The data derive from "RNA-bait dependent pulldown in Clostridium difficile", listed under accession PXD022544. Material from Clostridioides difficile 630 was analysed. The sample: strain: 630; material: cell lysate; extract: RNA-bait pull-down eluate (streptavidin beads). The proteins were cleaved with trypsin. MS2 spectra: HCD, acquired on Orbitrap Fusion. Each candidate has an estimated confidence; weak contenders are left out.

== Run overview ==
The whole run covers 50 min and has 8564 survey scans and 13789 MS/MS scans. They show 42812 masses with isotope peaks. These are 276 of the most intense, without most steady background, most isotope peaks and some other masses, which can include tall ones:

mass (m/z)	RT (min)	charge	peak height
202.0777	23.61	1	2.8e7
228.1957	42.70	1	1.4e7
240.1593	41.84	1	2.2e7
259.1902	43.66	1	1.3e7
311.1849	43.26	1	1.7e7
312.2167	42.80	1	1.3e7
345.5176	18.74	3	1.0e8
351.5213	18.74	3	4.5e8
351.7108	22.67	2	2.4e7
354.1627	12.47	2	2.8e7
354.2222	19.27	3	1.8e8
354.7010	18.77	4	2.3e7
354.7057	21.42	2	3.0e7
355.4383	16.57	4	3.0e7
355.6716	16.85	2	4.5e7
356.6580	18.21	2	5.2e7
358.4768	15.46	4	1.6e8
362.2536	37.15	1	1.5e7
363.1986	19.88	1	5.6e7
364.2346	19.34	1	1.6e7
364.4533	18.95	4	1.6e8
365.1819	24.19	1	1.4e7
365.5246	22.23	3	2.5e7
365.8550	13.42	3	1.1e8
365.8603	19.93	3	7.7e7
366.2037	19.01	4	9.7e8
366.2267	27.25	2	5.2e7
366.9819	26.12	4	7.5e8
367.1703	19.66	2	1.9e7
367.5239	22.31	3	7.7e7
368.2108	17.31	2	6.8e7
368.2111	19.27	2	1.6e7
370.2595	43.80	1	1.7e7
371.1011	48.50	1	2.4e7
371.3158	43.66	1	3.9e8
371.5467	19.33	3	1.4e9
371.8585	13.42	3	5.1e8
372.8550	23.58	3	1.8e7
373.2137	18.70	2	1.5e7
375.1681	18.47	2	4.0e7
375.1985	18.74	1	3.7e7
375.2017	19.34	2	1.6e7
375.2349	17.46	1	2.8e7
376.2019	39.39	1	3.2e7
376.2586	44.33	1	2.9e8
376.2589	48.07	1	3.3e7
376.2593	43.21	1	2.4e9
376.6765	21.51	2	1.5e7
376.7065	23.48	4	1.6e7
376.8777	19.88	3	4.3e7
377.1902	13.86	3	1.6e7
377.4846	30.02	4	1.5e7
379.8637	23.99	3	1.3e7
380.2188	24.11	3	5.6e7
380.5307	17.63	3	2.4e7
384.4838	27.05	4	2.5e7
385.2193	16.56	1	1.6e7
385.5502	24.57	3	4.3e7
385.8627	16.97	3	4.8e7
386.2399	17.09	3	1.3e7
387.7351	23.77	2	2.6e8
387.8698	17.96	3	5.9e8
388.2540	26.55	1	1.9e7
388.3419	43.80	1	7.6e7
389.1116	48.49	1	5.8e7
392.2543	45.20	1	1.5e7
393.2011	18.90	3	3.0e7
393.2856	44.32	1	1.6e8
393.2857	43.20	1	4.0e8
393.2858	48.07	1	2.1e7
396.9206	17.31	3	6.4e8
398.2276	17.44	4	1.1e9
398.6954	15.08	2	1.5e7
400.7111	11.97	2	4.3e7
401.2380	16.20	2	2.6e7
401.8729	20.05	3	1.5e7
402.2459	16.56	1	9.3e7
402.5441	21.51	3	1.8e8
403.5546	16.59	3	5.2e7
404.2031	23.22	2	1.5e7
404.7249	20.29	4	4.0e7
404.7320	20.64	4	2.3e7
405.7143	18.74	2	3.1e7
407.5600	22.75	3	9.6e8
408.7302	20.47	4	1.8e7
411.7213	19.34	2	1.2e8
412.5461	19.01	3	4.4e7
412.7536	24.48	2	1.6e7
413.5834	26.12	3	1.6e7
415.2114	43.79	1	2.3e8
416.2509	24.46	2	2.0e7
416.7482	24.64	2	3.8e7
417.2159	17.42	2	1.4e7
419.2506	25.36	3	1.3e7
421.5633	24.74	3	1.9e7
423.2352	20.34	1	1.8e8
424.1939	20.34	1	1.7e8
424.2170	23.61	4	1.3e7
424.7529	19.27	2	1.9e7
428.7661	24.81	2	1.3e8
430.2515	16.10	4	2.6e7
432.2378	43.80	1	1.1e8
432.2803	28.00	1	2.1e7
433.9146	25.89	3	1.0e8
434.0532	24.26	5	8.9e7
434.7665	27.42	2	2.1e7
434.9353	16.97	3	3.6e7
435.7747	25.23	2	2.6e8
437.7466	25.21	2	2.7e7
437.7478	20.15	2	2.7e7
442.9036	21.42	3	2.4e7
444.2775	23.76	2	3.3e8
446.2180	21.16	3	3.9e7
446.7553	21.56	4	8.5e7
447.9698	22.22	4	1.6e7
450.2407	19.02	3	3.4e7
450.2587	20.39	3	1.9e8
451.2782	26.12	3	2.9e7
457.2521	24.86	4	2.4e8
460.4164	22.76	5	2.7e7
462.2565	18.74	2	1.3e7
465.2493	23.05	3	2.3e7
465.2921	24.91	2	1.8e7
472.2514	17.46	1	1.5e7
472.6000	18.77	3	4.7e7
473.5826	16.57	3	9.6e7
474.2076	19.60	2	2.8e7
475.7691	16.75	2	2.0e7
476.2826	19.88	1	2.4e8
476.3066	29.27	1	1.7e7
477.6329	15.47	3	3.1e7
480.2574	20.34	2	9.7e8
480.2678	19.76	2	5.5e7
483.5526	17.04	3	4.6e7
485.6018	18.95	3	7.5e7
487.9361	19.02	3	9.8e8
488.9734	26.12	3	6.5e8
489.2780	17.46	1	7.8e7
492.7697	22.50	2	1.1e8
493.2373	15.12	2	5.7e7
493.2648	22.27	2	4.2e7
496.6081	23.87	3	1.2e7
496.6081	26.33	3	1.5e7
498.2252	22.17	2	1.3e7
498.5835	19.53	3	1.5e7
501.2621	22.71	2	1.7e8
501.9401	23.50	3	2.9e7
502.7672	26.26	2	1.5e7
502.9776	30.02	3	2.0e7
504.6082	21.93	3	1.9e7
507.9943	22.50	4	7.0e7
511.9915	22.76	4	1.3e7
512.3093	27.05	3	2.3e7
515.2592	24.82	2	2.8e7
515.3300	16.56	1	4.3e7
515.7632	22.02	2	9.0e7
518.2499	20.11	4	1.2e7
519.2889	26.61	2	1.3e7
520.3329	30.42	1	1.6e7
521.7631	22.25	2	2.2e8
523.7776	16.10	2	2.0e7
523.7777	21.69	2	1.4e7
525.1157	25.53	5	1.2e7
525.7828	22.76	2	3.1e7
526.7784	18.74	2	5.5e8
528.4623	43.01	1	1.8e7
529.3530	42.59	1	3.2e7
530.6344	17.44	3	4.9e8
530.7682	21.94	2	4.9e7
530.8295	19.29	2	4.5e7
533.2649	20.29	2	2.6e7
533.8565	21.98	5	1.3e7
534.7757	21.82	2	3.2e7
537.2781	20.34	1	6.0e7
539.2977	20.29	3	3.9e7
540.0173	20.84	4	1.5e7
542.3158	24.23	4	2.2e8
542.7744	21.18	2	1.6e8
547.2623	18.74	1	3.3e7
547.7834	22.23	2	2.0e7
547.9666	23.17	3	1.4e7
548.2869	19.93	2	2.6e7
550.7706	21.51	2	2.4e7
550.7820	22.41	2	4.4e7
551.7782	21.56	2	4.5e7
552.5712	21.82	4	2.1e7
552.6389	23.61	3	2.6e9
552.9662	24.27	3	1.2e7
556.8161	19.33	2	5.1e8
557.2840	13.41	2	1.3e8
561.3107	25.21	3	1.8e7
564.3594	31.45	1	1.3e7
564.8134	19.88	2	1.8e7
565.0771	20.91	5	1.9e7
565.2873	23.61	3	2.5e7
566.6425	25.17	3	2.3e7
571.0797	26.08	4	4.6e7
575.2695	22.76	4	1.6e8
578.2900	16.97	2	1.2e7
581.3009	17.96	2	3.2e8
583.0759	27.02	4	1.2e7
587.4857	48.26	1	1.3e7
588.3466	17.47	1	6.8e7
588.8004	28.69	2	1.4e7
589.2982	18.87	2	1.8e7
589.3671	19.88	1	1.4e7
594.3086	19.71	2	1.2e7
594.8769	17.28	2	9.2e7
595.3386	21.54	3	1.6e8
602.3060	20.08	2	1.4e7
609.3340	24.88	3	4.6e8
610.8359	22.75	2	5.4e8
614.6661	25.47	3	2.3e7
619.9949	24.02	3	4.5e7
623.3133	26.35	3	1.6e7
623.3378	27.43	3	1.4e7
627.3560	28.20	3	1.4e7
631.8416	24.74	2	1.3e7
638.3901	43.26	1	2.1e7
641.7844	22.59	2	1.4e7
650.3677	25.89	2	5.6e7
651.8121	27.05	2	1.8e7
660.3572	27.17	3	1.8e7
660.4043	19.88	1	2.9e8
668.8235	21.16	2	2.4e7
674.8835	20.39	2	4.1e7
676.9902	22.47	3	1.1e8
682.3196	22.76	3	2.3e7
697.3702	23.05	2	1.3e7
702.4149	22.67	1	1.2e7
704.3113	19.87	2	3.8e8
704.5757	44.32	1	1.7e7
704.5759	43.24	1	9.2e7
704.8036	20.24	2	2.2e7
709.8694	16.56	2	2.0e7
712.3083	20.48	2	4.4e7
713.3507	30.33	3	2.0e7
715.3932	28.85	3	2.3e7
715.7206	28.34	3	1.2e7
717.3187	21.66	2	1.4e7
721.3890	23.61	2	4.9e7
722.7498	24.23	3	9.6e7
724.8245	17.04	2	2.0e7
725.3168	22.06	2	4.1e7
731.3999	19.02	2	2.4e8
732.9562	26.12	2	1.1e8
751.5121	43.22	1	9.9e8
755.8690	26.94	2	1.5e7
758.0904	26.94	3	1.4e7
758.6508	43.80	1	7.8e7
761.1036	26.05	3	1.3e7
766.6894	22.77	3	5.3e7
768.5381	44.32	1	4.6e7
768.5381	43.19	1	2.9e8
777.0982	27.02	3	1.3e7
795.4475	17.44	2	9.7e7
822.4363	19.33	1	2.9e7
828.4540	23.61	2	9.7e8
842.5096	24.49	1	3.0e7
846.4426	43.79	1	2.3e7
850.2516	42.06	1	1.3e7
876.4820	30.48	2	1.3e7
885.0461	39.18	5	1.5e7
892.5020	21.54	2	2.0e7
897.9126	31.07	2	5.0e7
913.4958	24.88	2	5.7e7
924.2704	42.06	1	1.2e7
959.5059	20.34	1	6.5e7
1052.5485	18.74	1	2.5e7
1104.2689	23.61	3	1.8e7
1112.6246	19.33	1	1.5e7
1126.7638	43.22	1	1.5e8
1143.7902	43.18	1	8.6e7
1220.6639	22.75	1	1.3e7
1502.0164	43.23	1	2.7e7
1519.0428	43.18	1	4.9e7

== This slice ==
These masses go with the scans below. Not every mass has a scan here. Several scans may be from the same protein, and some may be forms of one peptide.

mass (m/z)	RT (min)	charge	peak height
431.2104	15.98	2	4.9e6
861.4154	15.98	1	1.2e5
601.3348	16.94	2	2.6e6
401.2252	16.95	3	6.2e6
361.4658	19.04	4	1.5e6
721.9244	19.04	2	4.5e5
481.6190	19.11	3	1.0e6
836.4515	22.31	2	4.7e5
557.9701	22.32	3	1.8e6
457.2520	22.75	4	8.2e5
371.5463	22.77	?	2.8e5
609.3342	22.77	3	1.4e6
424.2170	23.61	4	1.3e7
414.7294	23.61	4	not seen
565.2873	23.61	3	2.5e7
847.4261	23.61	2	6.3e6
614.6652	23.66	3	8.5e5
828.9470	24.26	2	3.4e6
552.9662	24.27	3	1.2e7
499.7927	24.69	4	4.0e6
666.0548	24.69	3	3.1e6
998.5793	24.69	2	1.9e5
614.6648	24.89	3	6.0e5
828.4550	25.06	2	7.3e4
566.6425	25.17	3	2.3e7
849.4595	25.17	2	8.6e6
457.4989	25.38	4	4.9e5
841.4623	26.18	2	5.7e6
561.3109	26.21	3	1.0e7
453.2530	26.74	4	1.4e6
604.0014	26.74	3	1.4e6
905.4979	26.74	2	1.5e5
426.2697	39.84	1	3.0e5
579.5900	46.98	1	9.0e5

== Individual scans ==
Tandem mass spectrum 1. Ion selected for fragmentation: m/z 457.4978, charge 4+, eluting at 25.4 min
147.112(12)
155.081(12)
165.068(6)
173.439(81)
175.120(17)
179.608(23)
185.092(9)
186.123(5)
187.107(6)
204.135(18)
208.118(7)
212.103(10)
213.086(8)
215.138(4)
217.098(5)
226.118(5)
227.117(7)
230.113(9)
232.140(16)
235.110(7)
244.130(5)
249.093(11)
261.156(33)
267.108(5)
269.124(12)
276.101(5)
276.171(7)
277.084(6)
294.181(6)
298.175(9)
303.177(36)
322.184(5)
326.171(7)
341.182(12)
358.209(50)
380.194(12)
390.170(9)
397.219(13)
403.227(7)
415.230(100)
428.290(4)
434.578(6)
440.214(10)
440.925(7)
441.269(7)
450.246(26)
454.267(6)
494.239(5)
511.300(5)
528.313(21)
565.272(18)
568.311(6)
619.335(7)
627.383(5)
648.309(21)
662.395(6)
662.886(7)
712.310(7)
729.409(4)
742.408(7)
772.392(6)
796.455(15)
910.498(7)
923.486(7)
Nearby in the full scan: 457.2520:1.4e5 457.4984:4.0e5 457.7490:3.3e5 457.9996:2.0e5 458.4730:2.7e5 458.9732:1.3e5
Fragment assignments:
* 147.112 = y1
* 204.135 = y2
* 261.156 = y3
* 358.209 = y4
* 179.608 = y4^2+
* 415.230 = y5
* 208.118 = y5^2+
* 528.313 = y6
* 627.383 = y7
* 742.408 = y8
* 277.084 = b2
* 390.170 = b3
* 186.123 = y2-H2O
* 187.107 = y2-NH3
* 244.130 = y3-NH3
* 341.182 = y4-NH3
* 213.086 = b2-CH4SO
* 326.171 = b3-CH4SO
* 440.214 = b4-CH4SO
* 249.093 = a2
* 212.103 = internal GPG
* 269.124 = internal GPGG
* 454.267 = internal PDKI
Suggested sequence: M(+15.99)Q(+0.98)INPDKIKDVIGPGGK (0.65); M(+15.99)QIN(+0.98)PDKIKDVIGPGGK (0.30)
Same sequence; the site is what is uncertain.

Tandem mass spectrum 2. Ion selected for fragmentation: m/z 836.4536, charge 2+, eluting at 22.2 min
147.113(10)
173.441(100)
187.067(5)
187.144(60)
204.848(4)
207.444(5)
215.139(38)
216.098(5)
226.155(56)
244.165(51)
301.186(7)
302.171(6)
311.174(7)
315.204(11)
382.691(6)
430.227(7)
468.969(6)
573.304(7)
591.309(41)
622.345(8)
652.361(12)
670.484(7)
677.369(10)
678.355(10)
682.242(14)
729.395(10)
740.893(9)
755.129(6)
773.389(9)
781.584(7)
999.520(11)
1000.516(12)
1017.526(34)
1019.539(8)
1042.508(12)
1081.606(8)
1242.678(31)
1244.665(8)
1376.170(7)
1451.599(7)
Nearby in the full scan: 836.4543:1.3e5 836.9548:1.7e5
Fragment assignments:
* 147.113 = y1
* 244.165 = y2
* 315.204 = y3
* 591.309 = y5
* 678.355 = y6
* 1017.526 = y9
* 573.304 = y10^2+
* 1242.678 = y11
* 729.395 = y13^2+
* 215.139 = b2
* 302.171 = b3
* 430.227 = b4
* 1081.606 = b10
* 226.155 = y2-H2O
* 999.520 = y9-H2O
* 1000.516 = y9-NH3
* 677.369 = y12-NH3^2+
* 187.144 = a2
* 216.098 = internal SQ
Suggested sequence: TISQPKPELSP(+15.99)YAPK (0.75)

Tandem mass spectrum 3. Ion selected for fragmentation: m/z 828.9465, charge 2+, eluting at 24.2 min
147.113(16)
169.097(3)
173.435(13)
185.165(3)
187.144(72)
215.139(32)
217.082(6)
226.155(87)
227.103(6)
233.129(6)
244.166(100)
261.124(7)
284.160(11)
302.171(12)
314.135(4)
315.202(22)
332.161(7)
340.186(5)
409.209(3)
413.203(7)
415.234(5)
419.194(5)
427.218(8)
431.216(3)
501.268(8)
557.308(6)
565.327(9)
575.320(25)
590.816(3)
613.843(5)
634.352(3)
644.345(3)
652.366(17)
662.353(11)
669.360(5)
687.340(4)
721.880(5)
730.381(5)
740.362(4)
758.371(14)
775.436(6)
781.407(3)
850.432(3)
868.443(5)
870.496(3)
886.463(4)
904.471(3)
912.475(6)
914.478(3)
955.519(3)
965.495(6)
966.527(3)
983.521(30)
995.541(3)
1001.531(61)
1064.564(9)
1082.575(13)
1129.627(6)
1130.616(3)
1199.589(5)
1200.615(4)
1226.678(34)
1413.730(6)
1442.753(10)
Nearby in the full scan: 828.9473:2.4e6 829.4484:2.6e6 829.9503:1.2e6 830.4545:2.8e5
Fragment assignments:
* 147.113 = y1
* 244.166 = y2
* 315.202 = y3
* 575.320 = y5
* 662.353 = y6
* 775.436 = y7
* 904.471 = y8
* 1001.531 = y9
* 501.268 = y9^2+
* 1129.627 = y10
* 1226.678 = y11
* 613.843 = y11^2+
* 1442.753 = y13
* 721.880 = y13^2+
* 215.139 = b2
* 302.171 = b3
* 431.216 = b4
* 995.541 = b9
* 1082.575 = b10
* 1413.730 = b13
* 226.155 = y2-H2O
* 644.345 = y6-H2O
* 886.463 = y8-H2O
* 983.521 = y9-H2O
* 669.360 = y12-H2O^2+
* 284.160 = b3-H2O
* 413.203 = b4-H2O
* 1064.564 = b10-H2O
* 187.144 = a2
* 169.097 = internal AP
* 217.082 = internal SQ(+0.98)
* 227.103 = internal Q(+0.98)P
* 233.129 = internal PY-CO
* 261.124 = internal PY
* 314.135 = internal SQ(+0.98)P
* 332.161 = internal PYA
* 340.186 = internal PEL
* 419.194 = internal SPYA
* 427.218 = internal ISQ(+0.98)P
* 652.366 = internal PKPELS
* 687.340 = internal PELSPY
Suggested sequence: TISQ(+0.98)PKPELSPYAPK (0.99)

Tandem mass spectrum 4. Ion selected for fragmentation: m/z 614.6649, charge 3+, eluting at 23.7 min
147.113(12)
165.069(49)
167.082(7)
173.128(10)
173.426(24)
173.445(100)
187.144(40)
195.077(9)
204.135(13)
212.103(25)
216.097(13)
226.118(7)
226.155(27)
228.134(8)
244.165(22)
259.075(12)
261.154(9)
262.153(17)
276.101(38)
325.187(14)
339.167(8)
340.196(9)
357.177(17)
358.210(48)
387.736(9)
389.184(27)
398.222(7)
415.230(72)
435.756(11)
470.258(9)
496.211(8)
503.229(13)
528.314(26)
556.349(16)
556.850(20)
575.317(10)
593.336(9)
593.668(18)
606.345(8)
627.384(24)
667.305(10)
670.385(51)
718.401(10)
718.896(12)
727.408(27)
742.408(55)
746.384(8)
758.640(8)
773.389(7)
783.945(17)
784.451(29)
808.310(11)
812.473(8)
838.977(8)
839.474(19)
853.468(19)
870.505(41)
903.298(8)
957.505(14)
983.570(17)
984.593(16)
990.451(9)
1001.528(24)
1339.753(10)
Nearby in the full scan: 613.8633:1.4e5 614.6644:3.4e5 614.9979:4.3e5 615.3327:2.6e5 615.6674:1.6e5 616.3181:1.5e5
Fragment assignments:
* 147.113 = y1
* 204.135 = y2
* 261.154 = y3
* 358.210 = y4
* 415.230 = y5
* 528.314 = y6
* 627.384 = y7
* 742.408 = y8
* 870.505 = y9
* 435.756 = y9^2+
* 556.349 = y11^2+
* 1339.753 = y13
* 670.385 = y13^2+
* 727.408 = y14^2+
* 783.945 = y15^2+
* 276.101 = b2
* 389.184 = b3
* 503.229 = b4
* 340.196 = y4-H2O
* 853.468 = y9-NH3
* 718.401 = y14-H2O^2+
* 718.896 = y14-NH3^2+
* 838.977 = y16-H2O^2+
* 839.474 = y16-NH3^2+
* 212.103 = b2-CH4SO
* 259.075 = b2-NH3
* 325.187 = b3-CH4SO
* 667.305 = b6-CH4SO
* 593.336 = parent-CH4SO^3+
* 228.134 = internal IN
* 357.177 = internal P(+15.99)DK
* 470.258 = internal P(+15.99)DKI
* 556.850 = y11^2+ 13C
* 784.451 = y15^2+ 13C
Suggested sequence: M(+15.99)QINP(+15.99)DKIKDVIGPGGK (0.70)

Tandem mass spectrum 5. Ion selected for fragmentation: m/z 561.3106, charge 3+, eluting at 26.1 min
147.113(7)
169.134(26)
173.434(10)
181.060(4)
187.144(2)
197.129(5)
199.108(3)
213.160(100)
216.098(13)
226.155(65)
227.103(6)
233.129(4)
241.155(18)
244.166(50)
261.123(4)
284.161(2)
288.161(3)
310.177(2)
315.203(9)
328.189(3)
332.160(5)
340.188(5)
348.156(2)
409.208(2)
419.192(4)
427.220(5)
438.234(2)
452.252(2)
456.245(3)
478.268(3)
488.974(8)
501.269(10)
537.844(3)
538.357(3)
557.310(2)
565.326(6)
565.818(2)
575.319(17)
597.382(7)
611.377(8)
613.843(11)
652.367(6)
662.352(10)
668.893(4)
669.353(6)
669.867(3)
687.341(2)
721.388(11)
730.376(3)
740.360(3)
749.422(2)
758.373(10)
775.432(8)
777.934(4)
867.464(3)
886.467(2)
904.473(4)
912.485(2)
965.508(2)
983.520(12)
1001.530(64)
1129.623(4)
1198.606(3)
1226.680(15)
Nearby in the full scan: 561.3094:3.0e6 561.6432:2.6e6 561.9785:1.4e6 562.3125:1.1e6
Relative to scan 3, the neutral mass is about 25.03 Da heavier. Recurring here: that scan's y6, y7, y8, y9, y9^2+, y10, y11 and y11^2+. Shifted by that mass: that scan's b4 to 456.245.
Fragment assignments:
* 147.113 = y1
* 244.166 = y2
* 315.203 = y3
* 478.268 = y4
* 575.319 = y5
* 288.161 = y5^2+
* 662.352 = y6
* 775.432 = y7
* 904.473 = y8
* 1001.530 = y9
* 501.269 = y9^2+
* 1129.623 = y10
* 1226.680 = y11
* 613.843 = y11^2+
* 452.252 = y12^3+
* 721.388 = y13^2+
* 777.934 = y14^2+
* 241.155 = b2
* 328.189 = b3
* 456.245 = b4
* 226.155 = y2-H2O
* 886.467 = y8-H2O
* 983.520 = y9-H2O
* 669.353 = y12-NH3^2+
* 310.177 = b3-H2O
* 438.234 = b4-H2O
* 213.160 = a2
* 199.108 = internal PE-CO
* 216.098 = internal SQ
* 227.103 = internal PE
* 233.129 = internal PY-CO
* 261.123 = internal PY
* 332.160 = internal PYA
* 340.188 = internal PEL
* 348.156 = internal SPY
* 419.192 = internal SPYA
* 427.220 = internal PELS
* 652.367 = internal PKPELS
Suggested sequence: (+26.02)-TISQPKPELSPYAPK (0.90)

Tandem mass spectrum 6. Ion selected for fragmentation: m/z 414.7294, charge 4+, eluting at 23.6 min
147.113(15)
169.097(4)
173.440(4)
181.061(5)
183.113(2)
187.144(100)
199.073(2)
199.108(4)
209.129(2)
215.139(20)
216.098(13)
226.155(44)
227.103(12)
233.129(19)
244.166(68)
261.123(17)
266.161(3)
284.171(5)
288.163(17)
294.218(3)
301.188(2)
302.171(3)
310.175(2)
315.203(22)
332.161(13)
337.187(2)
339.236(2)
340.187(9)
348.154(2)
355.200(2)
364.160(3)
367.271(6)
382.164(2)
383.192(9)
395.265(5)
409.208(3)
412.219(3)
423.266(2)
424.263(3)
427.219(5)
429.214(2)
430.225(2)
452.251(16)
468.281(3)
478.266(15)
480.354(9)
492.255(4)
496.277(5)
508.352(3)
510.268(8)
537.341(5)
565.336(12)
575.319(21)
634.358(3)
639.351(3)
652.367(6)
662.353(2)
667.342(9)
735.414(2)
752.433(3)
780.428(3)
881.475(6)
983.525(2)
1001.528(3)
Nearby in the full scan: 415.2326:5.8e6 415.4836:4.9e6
Against scan 3, the neutral mass is about 0.99 Da lighter. The peaks in common include scan 3's b2, b3, y1, y2, y3, y5, y6 and y9. Shifted by that mass: scan 3's b4 to 430.225.
Fragment assignments:
* 147.113 = y1
* 244.166 = y2
* 315.203 = y3
* 478.266 = y4
* 575.319 = y5
* 288.163 = y5^2+
* 662.353 = y6
* 1001.528 = y9
* 452.251 = y12^3+
* 215.139 = b2
* 302.171 = b3
* 430.225 = b4
* 752.433 = b7
* 881.475 = b8
* 226.155 = y2-H2O
* 983.525 = y9-H2O
* 412.219 = b4-H2O
* 187.144 = a2
* 169.097 = internal AP
* 199.108 = internal PE-CO
* 216.098 = internal SQ
* 227.103 = internal PE
* 233.129 = internal PY-CO
* 261.123 = internal PY
* 332.161 = internal PYA
* 337.187 = internal KPE-H2O
* 340.187 = internal PEL
* 348.154 = internal SPY
* 355.200 = internal KPE
* 427.219 = internal PELS
* 429.214 = internal PYAP
* 468.281 = internal KPEL
* 565.336 = internal PKPEL
* 652.367 = internal PKPELS
Suggested sequence: TISQPKPELSPYAPK (0.99)

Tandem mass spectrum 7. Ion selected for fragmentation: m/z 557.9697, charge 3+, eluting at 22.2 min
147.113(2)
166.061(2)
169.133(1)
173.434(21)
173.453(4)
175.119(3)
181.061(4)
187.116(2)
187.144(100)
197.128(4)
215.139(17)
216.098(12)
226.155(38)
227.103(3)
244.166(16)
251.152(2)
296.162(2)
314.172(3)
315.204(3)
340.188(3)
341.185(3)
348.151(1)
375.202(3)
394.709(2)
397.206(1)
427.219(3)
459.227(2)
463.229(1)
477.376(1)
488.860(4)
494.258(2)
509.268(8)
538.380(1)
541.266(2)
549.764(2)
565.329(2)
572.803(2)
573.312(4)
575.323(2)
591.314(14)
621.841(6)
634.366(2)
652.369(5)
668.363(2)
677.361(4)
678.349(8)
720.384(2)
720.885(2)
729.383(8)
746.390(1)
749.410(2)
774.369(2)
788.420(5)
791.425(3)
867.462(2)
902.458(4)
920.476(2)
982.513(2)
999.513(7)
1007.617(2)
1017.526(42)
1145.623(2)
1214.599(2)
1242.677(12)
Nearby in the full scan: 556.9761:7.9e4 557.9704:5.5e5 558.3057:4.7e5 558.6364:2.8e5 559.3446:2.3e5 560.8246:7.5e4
Relative to scan 6, this peptide measures about 16.00 Da heavier. Shared peaks include scan 6's b2, y1, y2 and y3. Shifted by that mass, divided by the ion's charge: that scan's y5 to 591.314, y5^2+ to 296.162, y6 to 678.349, y9 to 1017.526.
Fragment assignments:
* 147.113 = y1
* 244.166 = y2
* 315.204 = y3
* 591.314 = y5
* 296.162 = y5^2+
* 678.349 = y6
* 791.425 = y7
* 920.476 = y8
* 1017.526 = y9
* 509.268 = y9^2+
* 1145.623 = y10
* 573.312 = y10^2+
* 1242.677 = y11
* 621.841 = y11^2+
* 729.383 = y13^2+
* 215.139 = b2
* 226.155 = y2-H2O
* 902.458 = y8-H2O
* 999.513 = y9-H2O
* 677.361 = y12-NH3^2+
* 720.384 = y13-H2O^2+
* 720.885 = y13-NH3^2+
* 197.128 = b2-H2O
* 187.144 = a2
* 216.098 = internal SQ
* 227.103 = internal PE
* 314.172 = internal LSP(+15.99)
* 340.188 = internal PEL
* 427.219 = internal PELS
* 652.369 = internal PKPELS
Suggested sequence: TISQPKPELSP(+15.99)YAPK (0.65)

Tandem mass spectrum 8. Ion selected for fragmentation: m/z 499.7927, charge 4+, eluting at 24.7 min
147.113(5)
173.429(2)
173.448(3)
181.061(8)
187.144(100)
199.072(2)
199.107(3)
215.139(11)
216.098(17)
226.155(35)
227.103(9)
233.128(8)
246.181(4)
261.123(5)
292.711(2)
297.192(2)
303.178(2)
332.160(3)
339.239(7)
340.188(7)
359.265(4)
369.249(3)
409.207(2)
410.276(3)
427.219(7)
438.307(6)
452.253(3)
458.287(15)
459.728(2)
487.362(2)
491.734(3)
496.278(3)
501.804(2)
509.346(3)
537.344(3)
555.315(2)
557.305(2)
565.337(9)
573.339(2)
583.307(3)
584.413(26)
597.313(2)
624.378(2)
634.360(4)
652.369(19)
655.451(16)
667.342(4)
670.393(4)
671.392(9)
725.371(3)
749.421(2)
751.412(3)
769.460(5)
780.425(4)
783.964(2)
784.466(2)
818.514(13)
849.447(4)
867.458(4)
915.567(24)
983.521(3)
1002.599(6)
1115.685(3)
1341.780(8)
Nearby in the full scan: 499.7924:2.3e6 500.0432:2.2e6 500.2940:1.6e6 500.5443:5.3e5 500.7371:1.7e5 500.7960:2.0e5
Compared with scan 6, the neutral mass is about 340.25 Da heavier. The peaks in common include that scan's b2 and y1. Moved by the same mass, divided by the ion's charge: that scan's y2 to 584.413 (y5 here), y3 to 655.451 (y6 here), y4 to 818.514 (y7 here), y5 to 915.567 (y8 here), y5^2+ to 458.287 (y8^2+ here).
Fragment assignments:
* 147.113 = y1
* 246.181 = y2
* 359.265 = y3
* 487.362 = y4
* 584.413 = y5
* 292.711 = y5^2+
* 655.451 = y6
* 818.514 = y7
* 915.567 = y8
* 458.287 = y8^2+
* 1002.599 = y9
* 501.804 = y9^2+
* 1115.685 = y10
* 1341.780 = y12
* 671.392 = y12^2+
* 783.964 = y14^2+
* 215.139 = b2
* 187.144 = a2
* 199.107 = internal PE-CO
* 216.098 = internal SQ
* 226.155 = internal PK
* 227.103 = internal PE
* 233.128 = internal PY-CO
* 261.123 = internal PY
* 297.192 = internal APK
* 332.160 = internal PYA
* 339.239 = internal PKI
* 340.188 = internal PEL
* 410.276 = internal APKI
* 427.219 = internal PELS
* 438.307 = internal PKIV
* 452.253 = internal PKPE
* 557.305 = internal PYAPK
* 565.337 = internal PKPEL
* 652.369 = internal PKPELS
* 670.393 = internal PYAPKI
* 784.466 = y14^2+ 13C
Suggested sequence: TISQPKPELSPYAPKIVK (0.99)

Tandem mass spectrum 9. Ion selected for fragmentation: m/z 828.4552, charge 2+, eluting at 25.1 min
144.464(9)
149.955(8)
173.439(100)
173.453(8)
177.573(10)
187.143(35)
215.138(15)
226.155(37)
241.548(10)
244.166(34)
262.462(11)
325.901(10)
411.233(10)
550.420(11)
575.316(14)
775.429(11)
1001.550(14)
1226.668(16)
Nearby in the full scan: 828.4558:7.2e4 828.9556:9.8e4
The same neutral mass as scan 6, in a different charge state. Shared peaks include that scan's b2, y2 and y5.
Fragment assignments:
* 244.166 = y2
* 575.316 = y5
* 775.429 = y7
* 1226.668 = y11
* 215.138 = b2
* 226.155 = y2-H2O
* 187.143 = a2
Suggested sequence: TISQPKPELSPYAPK (0.90)

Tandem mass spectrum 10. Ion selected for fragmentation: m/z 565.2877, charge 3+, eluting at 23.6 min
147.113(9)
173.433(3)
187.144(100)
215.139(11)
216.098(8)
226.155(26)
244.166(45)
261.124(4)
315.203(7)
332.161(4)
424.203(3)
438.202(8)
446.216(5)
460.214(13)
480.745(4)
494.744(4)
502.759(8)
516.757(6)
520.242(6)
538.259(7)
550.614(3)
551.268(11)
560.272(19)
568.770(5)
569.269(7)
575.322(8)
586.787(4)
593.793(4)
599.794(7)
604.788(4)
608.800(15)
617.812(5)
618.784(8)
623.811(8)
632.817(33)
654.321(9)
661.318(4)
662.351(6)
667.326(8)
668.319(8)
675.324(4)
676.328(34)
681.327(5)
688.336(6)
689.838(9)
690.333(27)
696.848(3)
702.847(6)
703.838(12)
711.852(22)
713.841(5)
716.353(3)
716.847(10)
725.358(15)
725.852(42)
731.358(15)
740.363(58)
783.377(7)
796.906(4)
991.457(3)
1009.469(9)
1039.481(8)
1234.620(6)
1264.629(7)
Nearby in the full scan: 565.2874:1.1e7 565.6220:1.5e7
Relative to scan 9, this peptide measures about 37.95 Da heavier. Shared peaks include that scan's b2, y2 and y5. Shifted by that mass: that scan's y11 to 1264.629.
Fragment assignments:
* 147.113 = y1
* 244.166 = y2
* 315.203 = y3
* 575.322 = y5
* 662.351 = y6
* 1039.481 = y9
* 520.242 = y9^2+
* 1264.629 = y11
* 632.817 = y11^2+
* 696.848 = y12^2+
* 740.363 = y13^2+
* 796.906 = y14^2+
* 215.139 = b2
* 460.214 = b8^2+
* 516.757 = b9^2+
* 560.272 = b10^2+
* 608.800 = b11^2+
* 690.333 = b12^2+
* 725.852 = b13^2+
* 226.155 = y2-H2O
* 623.811 = y11-H2O^2+
* 688.336 = y12-NH3^2+
* 731.358 = y13-H2O^2+
* 551.268 = b10-H2O^2+
* 599.794 = b11-H2O^2+
* 681.327 = b12-H2O^2+
* 716.847 = b13-H2O^2+
* 187.144 = a2
* 216.098 = internal SQ
* 261.124 = internal PY
* 332.161 = internal PYA
Suggested sequence: TISQPKPELSPYAPK, carrying a calcium ion in place of two protons (+37.947 Da) at an undetermined site (0.90)

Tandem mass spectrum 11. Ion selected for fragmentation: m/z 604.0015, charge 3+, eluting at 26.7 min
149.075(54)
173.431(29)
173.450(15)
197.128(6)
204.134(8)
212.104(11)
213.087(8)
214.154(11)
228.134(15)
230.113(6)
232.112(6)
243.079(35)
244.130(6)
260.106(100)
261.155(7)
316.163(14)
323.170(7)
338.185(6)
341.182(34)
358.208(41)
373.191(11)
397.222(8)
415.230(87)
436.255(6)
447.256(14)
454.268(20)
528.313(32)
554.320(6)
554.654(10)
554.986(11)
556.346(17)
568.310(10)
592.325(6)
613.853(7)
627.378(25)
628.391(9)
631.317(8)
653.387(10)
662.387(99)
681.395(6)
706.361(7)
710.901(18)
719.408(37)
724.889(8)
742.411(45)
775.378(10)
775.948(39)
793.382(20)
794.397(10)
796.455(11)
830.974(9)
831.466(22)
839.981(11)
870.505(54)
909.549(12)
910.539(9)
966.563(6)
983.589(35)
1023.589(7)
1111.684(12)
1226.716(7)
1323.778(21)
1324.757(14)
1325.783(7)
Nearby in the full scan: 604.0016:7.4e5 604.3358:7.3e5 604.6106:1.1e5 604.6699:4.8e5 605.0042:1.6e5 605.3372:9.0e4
Fragment assignments:
* 204.134 = y2
* 261.155 = y3
* 358.208 = y4
* 415.230 = y5
* 528.313 = y6
* 627.378 = y7
* 742.411 = y8
* 870.505 = y9
* 983.589 = y10
* 1111.684 = y11
* 556.346 = y11^2+
* 1226.716 = y12
* 613.853 = y12^2+
* 1323.778 = y13
* 662.387 = y13^2+
* 719.408 = y14^2+
* 775.948 = y15^2+
* 839.981 = y16^2+
* 260.106 = b2
* 373.191 = b3
* 244.130 = y3-NH3
* 341.182 = y4-NH3
* 966.563 = y10-NH3
* 653.387 = y13-H2O^2+
* 710.901 = y14-NH3^2+
* 830.974 = y16-H2O^2+
* 831.466 = y16-NH3^2+
* 243.079 = b2-NH3
* 232.112 = a2
* 212.104 = internal NP
* 213.087 = internal PD
* 228.134 = internal IN
* 454.268 = internal PDKI
Suggested sequence: MQINPDKIKDVIGPGGK (0.99)

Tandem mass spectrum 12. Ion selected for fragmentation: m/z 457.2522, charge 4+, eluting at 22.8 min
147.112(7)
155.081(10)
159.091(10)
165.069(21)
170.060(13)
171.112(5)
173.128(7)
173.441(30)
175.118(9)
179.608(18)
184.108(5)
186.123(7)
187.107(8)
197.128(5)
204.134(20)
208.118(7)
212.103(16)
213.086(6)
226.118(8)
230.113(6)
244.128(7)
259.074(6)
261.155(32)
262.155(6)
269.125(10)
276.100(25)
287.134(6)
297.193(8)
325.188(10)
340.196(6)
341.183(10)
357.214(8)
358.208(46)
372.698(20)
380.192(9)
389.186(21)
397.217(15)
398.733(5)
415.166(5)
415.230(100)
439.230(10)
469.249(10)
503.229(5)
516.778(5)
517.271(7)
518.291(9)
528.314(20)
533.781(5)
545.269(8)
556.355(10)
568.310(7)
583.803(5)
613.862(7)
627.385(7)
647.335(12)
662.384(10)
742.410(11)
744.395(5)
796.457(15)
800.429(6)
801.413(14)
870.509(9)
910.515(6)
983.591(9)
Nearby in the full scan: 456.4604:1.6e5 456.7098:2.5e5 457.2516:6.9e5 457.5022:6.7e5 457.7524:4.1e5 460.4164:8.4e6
Relative to scan 11, this peptide measures about 16.00 Da heavier. The peaks in common include scan 11's y5, y6, y7, y8, y9, y10, y12^2+ and y13^2+. Shifted by that mass: that scan's b2 to 276.100, b3 to 389.186.
Fragment assignments:
* 147.112 = y1
* 204.134 = y2
* 261.155 = y3
* 358.208 = y4
* 179.608 = y4^2+
* 415.230 = y5
* 208.118 = y5^2+
* 528.314 = y6
* 627.385 = y7
* 742.410 = y8
* 870.509 = y9
* 983.591 = y10
* 613.862 = y12^2+
* 662.384 = y13^2+
* 276.100 = b2
* 389.186 = b3
* 503.229 = b4
* 186.123 = y2-H2O
* 187.107 = y2-NH3
* 244.128 = y3-NH3
* 340.196 = y4-H2O
* 341.183 = y4-NH3
* 212.103 = b2-CH4SO
* 259.074 = b2-NH3
* 325.188 = b3-CH4SO
* 439.230 = b4-CH4SO
* 155.081 = internal GP
* 171.112 = internal IG
* 213.086 = internal PD
* 269.125 = internal GPGG
* 357.214 = internal DKI
Suggested sequence: M(+15.99)QINPDKIKDVIGPGGK (0.99)

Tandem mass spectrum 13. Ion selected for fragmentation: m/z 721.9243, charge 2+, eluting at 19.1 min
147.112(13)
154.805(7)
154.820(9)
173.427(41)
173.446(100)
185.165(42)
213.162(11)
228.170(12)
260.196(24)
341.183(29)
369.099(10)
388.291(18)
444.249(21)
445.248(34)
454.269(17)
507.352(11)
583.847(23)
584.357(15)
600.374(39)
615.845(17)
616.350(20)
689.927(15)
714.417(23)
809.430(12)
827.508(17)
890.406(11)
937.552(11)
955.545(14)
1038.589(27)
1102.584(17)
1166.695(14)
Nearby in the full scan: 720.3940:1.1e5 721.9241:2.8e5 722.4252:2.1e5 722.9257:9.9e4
Fragment assignments:
* 147.112 = y1
* 260.196 = y2
* 388.291 = y3
* 600.374 = y5
* 714.417 = y6
* 827.508 = y7
* 955.545 = y8
* 1102.584 = y9
* 615.845 = y10^2+
* 213.162 = b2
* 616.350 = b5
* 937.552 = y8-H2O
* 1038.589 = y9-CH4SO
* 583.847 = y10-CH4SO^2+
* 185.165 = a2
* 689.927 = parent-CH4SO^2+
* 341.183 = internal PDK
Suggested sequence: IVKM(+15.99)QINPDKIK (0.99)

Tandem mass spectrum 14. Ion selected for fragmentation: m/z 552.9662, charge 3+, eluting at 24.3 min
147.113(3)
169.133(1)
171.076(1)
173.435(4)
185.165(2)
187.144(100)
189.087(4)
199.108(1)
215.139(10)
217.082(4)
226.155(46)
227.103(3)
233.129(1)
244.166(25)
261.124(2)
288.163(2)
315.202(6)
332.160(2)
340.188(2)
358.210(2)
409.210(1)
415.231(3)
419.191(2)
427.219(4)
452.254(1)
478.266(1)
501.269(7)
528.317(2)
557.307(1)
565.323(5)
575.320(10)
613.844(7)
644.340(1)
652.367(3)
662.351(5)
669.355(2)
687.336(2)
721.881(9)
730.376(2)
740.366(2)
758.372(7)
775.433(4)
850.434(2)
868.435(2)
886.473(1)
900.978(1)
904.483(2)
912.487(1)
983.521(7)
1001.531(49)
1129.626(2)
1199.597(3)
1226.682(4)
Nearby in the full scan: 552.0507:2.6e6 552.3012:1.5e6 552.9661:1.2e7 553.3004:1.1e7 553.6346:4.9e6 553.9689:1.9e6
Same neutral mass as scan 3, at another charge and at about the same time. Recurring here: that scan's y7, y8, y9, y9^2+, y10, y11, y11^2+ and y13^2+.
Fragment assignments:
* 147.113 = y1
* 244.166 = y2
* 315.202 = y3
* 478.266 = y4
* 575.320 = y5
* 288.163 = y5^2+
* 662.351 = y6
* 775.433 = y7
* 904.483 = y8
* 1001.531 = y9
* 501.269 = y9^2+
* 1129.626 = y10
* 565.323 = y10^2+
* 1226.682 = y11
* 613.844 = y11^2+
* 721.881 = y13^2+
* 215.139 = b2
* 226.155 = y2-H2O
* 644.340 = y6-H2O
* 886.473 = y8-H2O
* 983.521 = y9-H2O
* 669.355 = y12-H2O^2+
* 187.144 = a2
* 189.087 = internal SQ(+0.98)-CO
* 199.108 = internal Q(+0.98)P-CO
* 217.082 = internal SQ(+0.98)
* 227.103 = internal Q(+0.98)P
* 233.129 = internal PY-CO
* 261.124 = internal PY
* 332.160 = internal PYA
* 340.188 = internal PEL
* 419.191 = internal SPYA
* 427.219 = internal ISQ(+0.98)P
* 452.254 = internal Q(+0.98)PKP
* 652.367 = internal PKPELS
* 687.336 = internal PELSPY
Suggested sequence: TISQ(+0.98)PKPELSPYAPK (0.95)

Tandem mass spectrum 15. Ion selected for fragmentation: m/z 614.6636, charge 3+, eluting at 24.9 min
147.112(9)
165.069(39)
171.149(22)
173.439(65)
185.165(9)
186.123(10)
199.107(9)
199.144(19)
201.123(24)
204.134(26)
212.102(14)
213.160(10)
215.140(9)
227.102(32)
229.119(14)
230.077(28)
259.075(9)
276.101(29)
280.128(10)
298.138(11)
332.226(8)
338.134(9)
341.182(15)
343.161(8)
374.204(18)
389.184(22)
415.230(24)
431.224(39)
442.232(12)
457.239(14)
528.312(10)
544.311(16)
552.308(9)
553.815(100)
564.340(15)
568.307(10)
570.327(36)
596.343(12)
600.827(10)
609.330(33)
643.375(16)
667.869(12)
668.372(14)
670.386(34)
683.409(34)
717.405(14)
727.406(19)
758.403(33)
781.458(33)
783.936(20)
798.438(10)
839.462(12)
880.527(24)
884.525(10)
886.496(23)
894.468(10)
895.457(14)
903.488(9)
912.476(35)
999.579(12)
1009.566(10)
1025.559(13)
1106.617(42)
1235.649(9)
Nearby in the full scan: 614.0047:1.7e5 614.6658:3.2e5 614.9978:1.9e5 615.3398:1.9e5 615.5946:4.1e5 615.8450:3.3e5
Against scan 12, this peptide measures about 15.99 Da heavier. Shared peaks include scan 12's b2, b3, y1 and y2. Shifted by that mass: scan 12's y4 to 374.204, y5 to 431.224, y6 to 544.311, y7 to 643.375, y8 to 758.403.
Fragment assignments:
* 147.112 = y1
* 204.134 = y2
* 374.204 = y4
* 431.224 = y5
* 544.311 = y6
* 643.375 = y7
* 758.403 = y8
* 886.496 = y9
* 999.579 = y10
* 564.340 = y11^2+
* 670.386 = y13^2+
* 727.406 = y14^2+
* 783.936 = y15^2+
* 276.101 = b2
* 389.184 = b3
* 186.123 = y2-H2O
* 839.462 = y16-NH3^2+
* 212.102 = b2-CH4SO
* 259.075 = b2-NH3
* 341.182 = internal PDK
Suggested sequence: M(+15.99)QINPDKIKDVIGP(+15.99)GGK (0.75)

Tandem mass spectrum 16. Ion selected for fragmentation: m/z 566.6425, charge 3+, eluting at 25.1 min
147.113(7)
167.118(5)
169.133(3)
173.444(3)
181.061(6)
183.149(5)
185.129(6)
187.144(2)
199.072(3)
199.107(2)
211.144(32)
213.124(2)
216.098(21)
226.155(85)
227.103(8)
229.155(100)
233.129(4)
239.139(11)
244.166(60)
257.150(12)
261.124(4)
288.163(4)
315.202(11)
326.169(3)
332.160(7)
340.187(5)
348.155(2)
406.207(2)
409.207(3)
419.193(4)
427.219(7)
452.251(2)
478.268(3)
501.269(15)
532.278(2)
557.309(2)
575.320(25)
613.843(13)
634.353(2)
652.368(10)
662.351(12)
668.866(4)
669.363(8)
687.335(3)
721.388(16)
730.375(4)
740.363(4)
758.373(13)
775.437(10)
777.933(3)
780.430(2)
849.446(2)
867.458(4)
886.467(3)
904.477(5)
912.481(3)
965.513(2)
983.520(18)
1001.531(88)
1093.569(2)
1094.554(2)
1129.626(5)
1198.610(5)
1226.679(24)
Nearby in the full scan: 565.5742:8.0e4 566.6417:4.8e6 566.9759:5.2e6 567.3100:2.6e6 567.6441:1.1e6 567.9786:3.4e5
Compared with scan 9, this peptide measures about 42.01 Da heavier. Shared peaks include scan 9's y2, y5, y7 and y11. Shifted by that mass: that scan's b2 to 257.150.
Fragment assignments:
* 147.113 = y1
* 244.166 = y2
* 315.202 = y3
* 478.268 = y4
* 575.320 = y5
* 288.163 = y5^2+
* 662.351 = y6
* 775.437 = y7
* 904.477 = y8
* 1001.531 = y9
* 501.269 = y9^2+
* 1129.626 = y10
* 1226.679 = y11
* 613.843 = y11^2+
* 452.251 = y12^3+
* 721.388 = y13^2+
* 777.933 = y14^2+
* 257.150 = b2
* 226.155 = y2-H2O
* 886.467 = y8-H2O
* 983.520 = y9-H2O
* 668.866 = y12-H2O^2+
* 669.363 = y12-NH3^2+
* 239.139 = b2-H2O
* 326.169 = b3-H2O
* 229.155 = a2
* 199.107 = internal PE-CO
* 216.098 = internal SQ
* 227.103 = internal PE
* 233.129 = internal PY-CO
* 261.124 = internal PY
* 332.160 = internal PYA
* 340.187 = internal PEL
* 348.155 = internal SPY
* 419.193 = internal SPYA
* 427.219 = internal PELS
* 652.368 = internal PKPELS
* 687.335 = internal PELSPY
Suggested sequence: (+42.01)-TISQPKPELSPYAPK (0.90)

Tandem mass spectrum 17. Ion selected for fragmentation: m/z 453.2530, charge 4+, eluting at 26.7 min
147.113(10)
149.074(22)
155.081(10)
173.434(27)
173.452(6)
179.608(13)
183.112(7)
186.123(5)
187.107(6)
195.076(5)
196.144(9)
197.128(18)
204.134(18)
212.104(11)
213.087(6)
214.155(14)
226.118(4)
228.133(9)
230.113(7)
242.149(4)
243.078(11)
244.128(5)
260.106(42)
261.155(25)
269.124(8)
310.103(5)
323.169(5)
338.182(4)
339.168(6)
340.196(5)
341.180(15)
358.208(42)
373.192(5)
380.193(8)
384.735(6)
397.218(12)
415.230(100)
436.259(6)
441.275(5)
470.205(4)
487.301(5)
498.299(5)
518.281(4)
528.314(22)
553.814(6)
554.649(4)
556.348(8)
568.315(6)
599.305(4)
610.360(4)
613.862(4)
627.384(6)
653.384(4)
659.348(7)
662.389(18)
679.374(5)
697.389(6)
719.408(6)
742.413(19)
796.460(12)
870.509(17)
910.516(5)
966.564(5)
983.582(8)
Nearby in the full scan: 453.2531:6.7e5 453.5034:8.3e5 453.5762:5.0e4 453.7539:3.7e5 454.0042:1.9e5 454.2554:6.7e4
Same neutral mass as scan 11, at another charge and at about the same time. Recurring here: scan 11's y7, y8, y9, y10, y11^2+, y12^2+, y13^2+ and y14^2+.
Fragment assignments:
* 147.113 = y1
* 204.134 = y2
* 261.155 = y3
* 358.208 = y4
* 179.608 = y4^2+
* 415.230 = y5
* 528.314 = y6
* 627.384 = y7
* 742.413 = y8
* 870.509 = y9
* 983.582 = y10
* 556.348 = y11^2+
* 613.862 = y12^2+
* 662.389 = y13^2+
* 719.408 = y14^2+
* 260.106 = b2
* 373.192 = b3
* 186.123 = y2-H2O
* 187.107 = y2-NH3
* 244.128 = y3-NH3
* 340.196 = y4-H2O
* 341.180 = y4-NH3
* 610.360 = y7-NH3
* 966.564 = y10-NH3
* 653.384 = y13-H2O^2+
* 243.078 = b2-NH3
* 470.205 = b4-NH3
* 155.081 = internal GP
* 212.104 = internal NP
* 213.087 = internal PD
* 214.155 = internal QI-CO
* 228.133 = internal IN
* 242.149 = internal QI
* 269.124 = internal GPGG
* 697.389 = internal PDKIKD
Suggested sequence: MQINPDKIKDVIGPGGK (0.99)

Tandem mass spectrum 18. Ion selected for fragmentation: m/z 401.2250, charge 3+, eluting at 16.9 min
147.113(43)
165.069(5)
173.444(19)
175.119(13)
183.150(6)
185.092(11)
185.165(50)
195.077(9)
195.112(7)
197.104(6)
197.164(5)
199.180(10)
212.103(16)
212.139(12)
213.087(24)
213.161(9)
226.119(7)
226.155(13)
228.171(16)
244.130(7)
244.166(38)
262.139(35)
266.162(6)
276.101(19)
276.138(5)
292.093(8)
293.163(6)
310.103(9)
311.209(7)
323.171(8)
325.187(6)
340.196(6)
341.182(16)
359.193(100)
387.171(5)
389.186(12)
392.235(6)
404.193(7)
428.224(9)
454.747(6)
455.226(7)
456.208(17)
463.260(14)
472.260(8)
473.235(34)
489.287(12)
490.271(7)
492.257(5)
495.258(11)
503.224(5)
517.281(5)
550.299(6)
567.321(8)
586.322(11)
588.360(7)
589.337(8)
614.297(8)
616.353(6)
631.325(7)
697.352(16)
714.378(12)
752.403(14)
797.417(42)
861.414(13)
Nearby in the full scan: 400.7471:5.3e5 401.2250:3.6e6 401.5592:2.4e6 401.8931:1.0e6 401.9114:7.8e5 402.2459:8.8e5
Relative to scan 13, the neutral mass is about 241.18 Da lighter. Recurring here: that scan's b2, b5 and y1. Moved by the same mass: that scan's y5 to 359.193 (y3 here), y6 to 473.235 (y4 here), y7 to 586.322 (y5 here), y8 to 714.378 (y6 here), y9 to 861.414 (y7 here).
Fragment assignments:
* 147.113 = y1
* 262.139 = y2
* 359.193 = y3
* 473.235 = y4
* 586.322 = y5
* 714.378 = y6
* 861.414 = y7
* 495.258 = y8^2+
* 213.161 = b2
* 616.353 = b5
* 244.130 = y2-H2O
* 341.182 = y3-H2O
* 455.226 = y4-H2O
* 456.208 = y4-NH3
* 697.352 = y6-NH3
* 797.417 = y7-CH4SO
* 463.260 = y8-CH4SO^2+
* 185.165 = a2
* 185.092 = internal PD-CO
* 212.103 = internal NP
* 213.087 = internal PD
* 228.171 = internal VK
* 276.101 = internal M(+15.99)Q
* 276.138 = internal KM(+15.99)
* 325.187 = internal INP
* 389.186 = internal M(+15.99)QI
* 517.281 = internal KM(+15.99)QI
Suggested sequence: IVKM(+15.99)QINPDK (0.99)

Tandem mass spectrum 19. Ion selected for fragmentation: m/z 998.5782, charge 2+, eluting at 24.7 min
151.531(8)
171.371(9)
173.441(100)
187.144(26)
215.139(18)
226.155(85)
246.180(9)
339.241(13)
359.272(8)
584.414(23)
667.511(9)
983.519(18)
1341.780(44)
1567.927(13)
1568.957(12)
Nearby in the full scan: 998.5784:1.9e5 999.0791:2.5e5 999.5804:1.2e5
The same neutral mass as scan 8, in a different charge state and at about the same time. Recurring here: scan 8's b2, y2, y5 and y12.
Fragment assignments:
* 246.180 = y2
* 584.414 = y5
* 1341.780 = y12
* 215.139 = b2
* 187.144 = a2
* 339.241 = internal PKI
Suggested sequence: TISQPKPELSPYAPKIVK (0.90)

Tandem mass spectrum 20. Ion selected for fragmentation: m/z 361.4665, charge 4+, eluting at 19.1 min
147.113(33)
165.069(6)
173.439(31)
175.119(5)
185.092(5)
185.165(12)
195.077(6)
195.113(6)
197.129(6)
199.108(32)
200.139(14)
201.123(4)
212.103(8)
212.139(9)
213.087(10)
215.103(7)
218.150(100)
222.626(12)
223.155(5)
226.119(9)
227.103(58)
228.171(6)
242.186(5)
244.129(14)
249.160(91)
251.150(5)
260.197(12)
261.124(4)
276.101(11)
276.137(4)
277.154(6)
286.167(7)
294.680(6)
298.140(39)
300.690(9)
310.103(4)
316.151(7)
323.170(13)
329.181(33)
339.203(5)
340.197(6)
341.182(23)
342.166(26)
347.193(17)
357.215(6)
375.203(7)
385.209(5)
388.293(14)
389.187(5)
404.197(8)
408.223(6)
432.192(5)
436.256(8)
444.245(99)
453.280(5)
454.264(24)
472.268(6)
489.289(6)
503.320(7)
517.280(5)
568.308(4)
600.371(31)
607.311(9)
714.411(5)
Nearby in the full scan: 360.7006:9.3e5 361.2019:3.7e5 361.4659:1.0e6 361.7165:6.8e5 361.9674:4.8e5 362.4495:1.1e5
Same neutral mass as scan 13, at another charge and at about the same time. Recurring here: scan 13's y1, y2, y3, y5 and y6.
Fragment assignments:
* 147.113 = y1
* 260.197 = y2
* 388.293 = y3
* 503.320 = y4
* 600.371 = y5
* 300.690 = y5^2+
* 714.411 = y6
* 242.186 = y2-H2O
* 185.165 = a2
Suggested sequence: IVKM(+15.99)QINPDKIK (0.90)

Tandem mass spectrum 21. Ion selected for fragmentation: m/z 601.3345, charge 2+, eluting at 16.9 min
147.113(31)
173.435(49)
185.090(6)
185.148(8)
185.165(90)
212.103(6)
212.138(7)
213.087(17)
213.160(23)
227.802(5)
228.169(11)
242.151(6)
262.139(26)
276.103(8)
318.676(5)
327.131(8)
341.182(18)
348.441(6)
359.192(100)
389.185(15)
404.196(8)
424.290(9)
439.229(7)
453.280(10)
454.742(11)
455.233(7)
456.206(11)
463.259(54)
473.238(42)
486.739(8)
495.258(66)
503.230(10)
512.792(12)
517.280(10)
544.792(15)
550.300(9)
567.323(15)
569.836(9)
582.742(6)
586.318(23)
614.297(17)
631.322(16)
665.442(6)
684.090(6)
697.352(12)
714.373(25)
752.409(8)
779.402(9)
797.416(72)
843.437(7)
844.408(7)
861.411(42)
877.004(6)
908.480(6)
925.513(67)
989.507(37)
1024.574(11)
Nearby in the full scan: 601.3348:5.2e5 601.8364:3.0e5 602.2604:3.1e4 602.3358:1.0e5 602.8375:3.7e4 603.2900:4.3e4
The same neutral mass as scan 18, in a different charge state and at about the same time. Shared peaks include that scan's y1, y2, y3, y4, y5, y6, y7 and y8^2+.
Fragment assignments:
* 147.113 = y1
* 262.139 = y2
* 359.192 = y3
* 473.238 = y4
* 586.318 = y5
* 714.373 = y6
* 861.411 = y7
* 989.507 = y8
* 495.258 = y8^2+
* 544.792 = y9^2+
* 213.160 = b2
* 341.182 = y3-H2O
* 456.206 = y4-NH3
* 697.352 = y6-NH3
* 797.416 = y7-CH4SO
* 925.513 = y8-CH4SO
* 463.259 = y8-CH4SO^2+
* 486.739 = y8-NH3^2+
* 1024.574 = y9-CH4SO
* 512.792 = y9-CH4SO^2+
* 424.290 = b4-CH4SO
* 185.165 = a2
* 185.090 = internal PD-CO
* 212.103 = internal NP
* 213.087 = internal PD
* 228.169 = internal VK
* 242.151 = internal QI
* 276.103 = internal M(+15.99)Q
* 327.131 = internal NPD
* 389.185 = internal M(+15.99)QI
* 404.196 = internal KM(+15.99)Q
* 503.230 = internal M(+15.99)QIN
* 517.280 = internal KM(+15.99)QI
Suggested sequence: IVKM(+15.99)QINPDK (0.99)

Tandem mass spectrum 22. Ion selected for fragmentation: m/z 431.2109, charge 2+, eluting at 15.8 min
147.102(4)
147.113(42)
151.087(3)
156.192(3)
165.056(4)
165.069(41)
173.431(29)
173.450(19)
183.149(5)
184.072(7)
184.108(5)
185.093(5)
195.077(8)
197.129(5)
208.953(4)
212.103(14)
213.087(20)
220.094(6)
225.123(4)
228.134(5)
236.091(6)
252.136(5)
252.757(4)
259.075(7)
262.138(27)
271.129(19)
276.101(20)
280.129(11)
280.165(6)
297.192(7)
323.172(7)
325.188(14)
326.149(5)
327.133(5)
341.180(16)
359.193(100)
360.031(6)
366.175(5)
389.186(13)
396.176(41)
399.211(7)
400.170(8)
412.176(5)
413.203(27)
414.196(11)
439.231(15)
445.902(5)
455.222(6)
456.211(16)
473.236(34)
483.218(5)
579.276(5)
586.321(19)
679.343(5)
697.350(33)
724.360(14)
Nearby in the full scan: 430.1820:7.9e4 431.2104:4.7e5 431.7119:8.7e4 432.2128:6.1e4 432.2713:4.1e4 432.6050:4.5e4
Against scan 18, the neutral mass is about 340.25 Da lighter. Shared peaks include scan 18's y1, y2, y3, y4 and y5. Moved by the same mass: scan 18's b5 to 276.101 (b2 here).
Fragment assignments:
* 147.113 = y1
* 262.138 = y2
* 359.193 = y3
* 473.236 = y4
* 586.321 = y5
* 276.101 = b2
* 389.186 = b3
* 341.180 = y3-H2O
* 455.222 = y4-H2O
* 456.211 = y4-NH3
* 697.350 = y6-NH3
* 212.103 = b2-CH4SO
* 259.075 = b2-NH3
* 325.188 = b3-CH4SO
* 439.231 = b4-CH4SO
* 399.211 = parent-CH4SO^2+
* 185.093 = internal PD-CO
* 213.087 = internal PD
* 228.134 = internal IN
* 327.133 = internal NPD
Suggested sequence: M(+15.99)QINPDK (0.99)

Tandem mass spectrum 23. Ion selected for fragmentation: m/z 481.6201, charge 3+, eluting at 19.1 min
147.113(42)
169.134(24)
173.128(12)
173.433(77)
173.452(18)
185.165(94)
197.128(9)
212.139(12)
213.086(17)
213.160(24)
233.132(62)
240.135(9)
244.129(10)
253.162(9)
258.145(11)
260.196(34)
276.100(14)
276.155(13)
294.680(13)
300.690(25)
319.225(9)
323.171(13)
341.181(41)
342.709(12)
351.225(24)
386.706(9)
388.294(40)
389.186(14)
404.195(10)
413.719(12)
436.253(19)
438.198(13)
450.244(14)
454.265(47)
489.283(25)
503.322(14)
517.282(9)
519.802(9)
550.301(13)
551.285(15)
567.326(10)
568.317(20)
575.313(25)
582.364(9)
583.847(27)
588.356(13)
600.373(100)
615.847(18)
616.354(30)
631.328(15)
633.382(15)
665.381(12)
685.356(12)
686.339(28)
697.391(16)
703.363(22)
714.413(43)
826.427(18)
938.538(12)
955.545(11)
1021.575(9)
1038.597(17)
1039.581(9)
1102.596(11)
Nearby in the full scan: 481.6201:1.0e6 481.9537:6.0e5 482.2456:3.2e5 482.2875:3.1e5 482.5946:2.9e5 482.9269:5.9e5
The same neutral mass as scan 20, at another charge and at about the same time. Shared peaks include scan 20's y1, y2, y3, y4, y5, y5^2+ and y6.
Fragment assignments:
* 147.113 = y1
* 260.196 = y2
* 388.294 = y3
* 503.322 = y4
* 600.373 = y5
* 300.690 = y5^2+
* 714.413 = y6
* 955.545 = y8
* 1102.596 = y9
* 615.847 = y10^2+
* 665.381 = y11^2+
* 213.160 = b2
* 616.354 = b5
* 582.364 = y5-H2O
* 697.391 = y6-NH3
* 938.538 = y8-NH3
* 1038.597 = y9-CH4SO
* 583.847 = y10-CH4SO^2+
* 633.382 = y11-CH4SO^2+
* 185.165 = a2
* 588.356 = a5
* 341.181 = internal PDK
* 389.186 = internal M(+15.99)QI
* 404.195 = internal KM(+15.99)Q
* 454.265 = internal PDKI
* 517.282 = internal KM(+15.99)QI
Suggested sequence: IVKM(+15.99)QINPDKIK (0.99)

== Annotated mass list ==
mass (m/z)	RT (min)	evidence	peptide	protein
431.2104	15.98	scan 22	M(+15.99)QINPDK	pnp
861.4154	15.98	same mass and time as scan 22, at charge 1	M(+15.99)QINPDK	pnp
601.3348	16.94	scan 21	IVKM(+15.99)QINPDK	pnp
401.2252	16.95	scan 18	IVKM(+15.99)QINPDK	pnp
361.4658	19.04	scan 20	IVKM(+15.99)QINPDKIK	pnp
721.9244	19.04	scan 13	IVKM(+15.99)QINPDKIK	pnp
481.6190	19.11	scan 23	IVKM(+15.99)QINPDKIK	pnp
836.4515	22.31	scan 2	TISQPKPELSP(+15.99)YAPK (uncertain)	pnp, if the peptide is right
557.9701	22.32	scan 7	TISQPKPELSP(+15.99)YAPK (uncertain)	pnp, if the peptide is right
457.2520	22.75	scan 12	M(+15.99)QINPDKIKDVIGPGGK	pnp
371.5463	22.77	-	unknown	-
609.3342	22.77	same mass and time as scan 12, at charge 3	M(+15.99)QINPDKIKDVIGPGGK	pnp
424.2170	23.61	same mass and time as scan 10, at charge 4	TISQPKPELSPYAPK + a calcium ion in place of two protons (+37.947 Da) (site open)	pnp
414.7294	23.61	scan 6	TISQPKPELSPYAPK	pnp
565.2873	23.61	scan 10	TISQPKPELSPYAPK plus a calcium ion in place of two protons (+37.947 Da), site not determined	pnp
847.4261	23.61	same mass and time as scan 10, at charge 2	TISQPKPELSPYAPK and a calcium ion in place of two protons (+37.947 Da), position not fixed by the fragments	pnp
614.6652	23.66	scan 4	M(+15.99)QINP(+15.99)DKIKDVIGPGGK (uncertain)	pnp, if the peptide is right
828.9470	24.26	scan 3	TISQ(+0.98)PKPELSPYAPK	pnp
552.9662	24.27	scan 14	TISQ(+0.98)PKPELSPYAPK	pnp
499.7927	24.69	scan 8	TISQPKPELSPYAPKIVK	pnp
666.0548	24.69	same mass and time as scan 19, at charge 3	TISQPKPELSPYAPKIVK	pnp
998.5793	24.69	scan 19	TISQPKPELSPYAPKIVK	pnp
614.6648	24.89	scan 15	M(+15.99)QINPDKIKDVIGP(+15.99)GGK (uncertain)	pnp, if the peptide is right
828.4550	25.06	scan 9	TISQPKPELSPYAPK	pnp
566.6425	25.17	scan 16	(+42.01)-TISQPKPELSPYAPK	pnp
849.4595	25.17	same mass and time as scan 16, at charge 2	(+42.01)-TISQPKPELSPYAPK	pnp
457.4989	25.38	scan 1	M(+15.99)Q(+0.98)INPDKIKDVIGPGGK (site uncertain)	pnp
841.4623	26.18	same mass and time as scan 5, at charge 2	(+26.02)-TISQPKPELSPYAPK	pnp
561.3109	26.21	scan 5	(+26.02)-TISQPKPELSPYAPK	pnp
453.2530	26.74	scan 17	MQINPDKIKDVIGPGGK	pnp
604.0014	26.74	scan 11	MQINPDKIKDVIGPGGK	pnp
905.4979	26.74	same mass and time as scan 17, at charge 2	MQINPDKIKDVIGPGGK	pnp
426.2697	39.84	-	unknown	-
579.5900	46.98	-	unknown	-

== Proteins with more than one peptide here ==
- Scans 1, 3, 5, 6, 8, 9, 10, 11, 12, 13, 14, 16, 17, 18, 19, 20, 21, 22 and 23: 6 peptides of Polyribonucleotide nucleotidyltransferase (pnp, Q18BI4). These scans cover residues 542-576 of its 703 residues. Scans 2, 4, 7 and 15 may belong here too.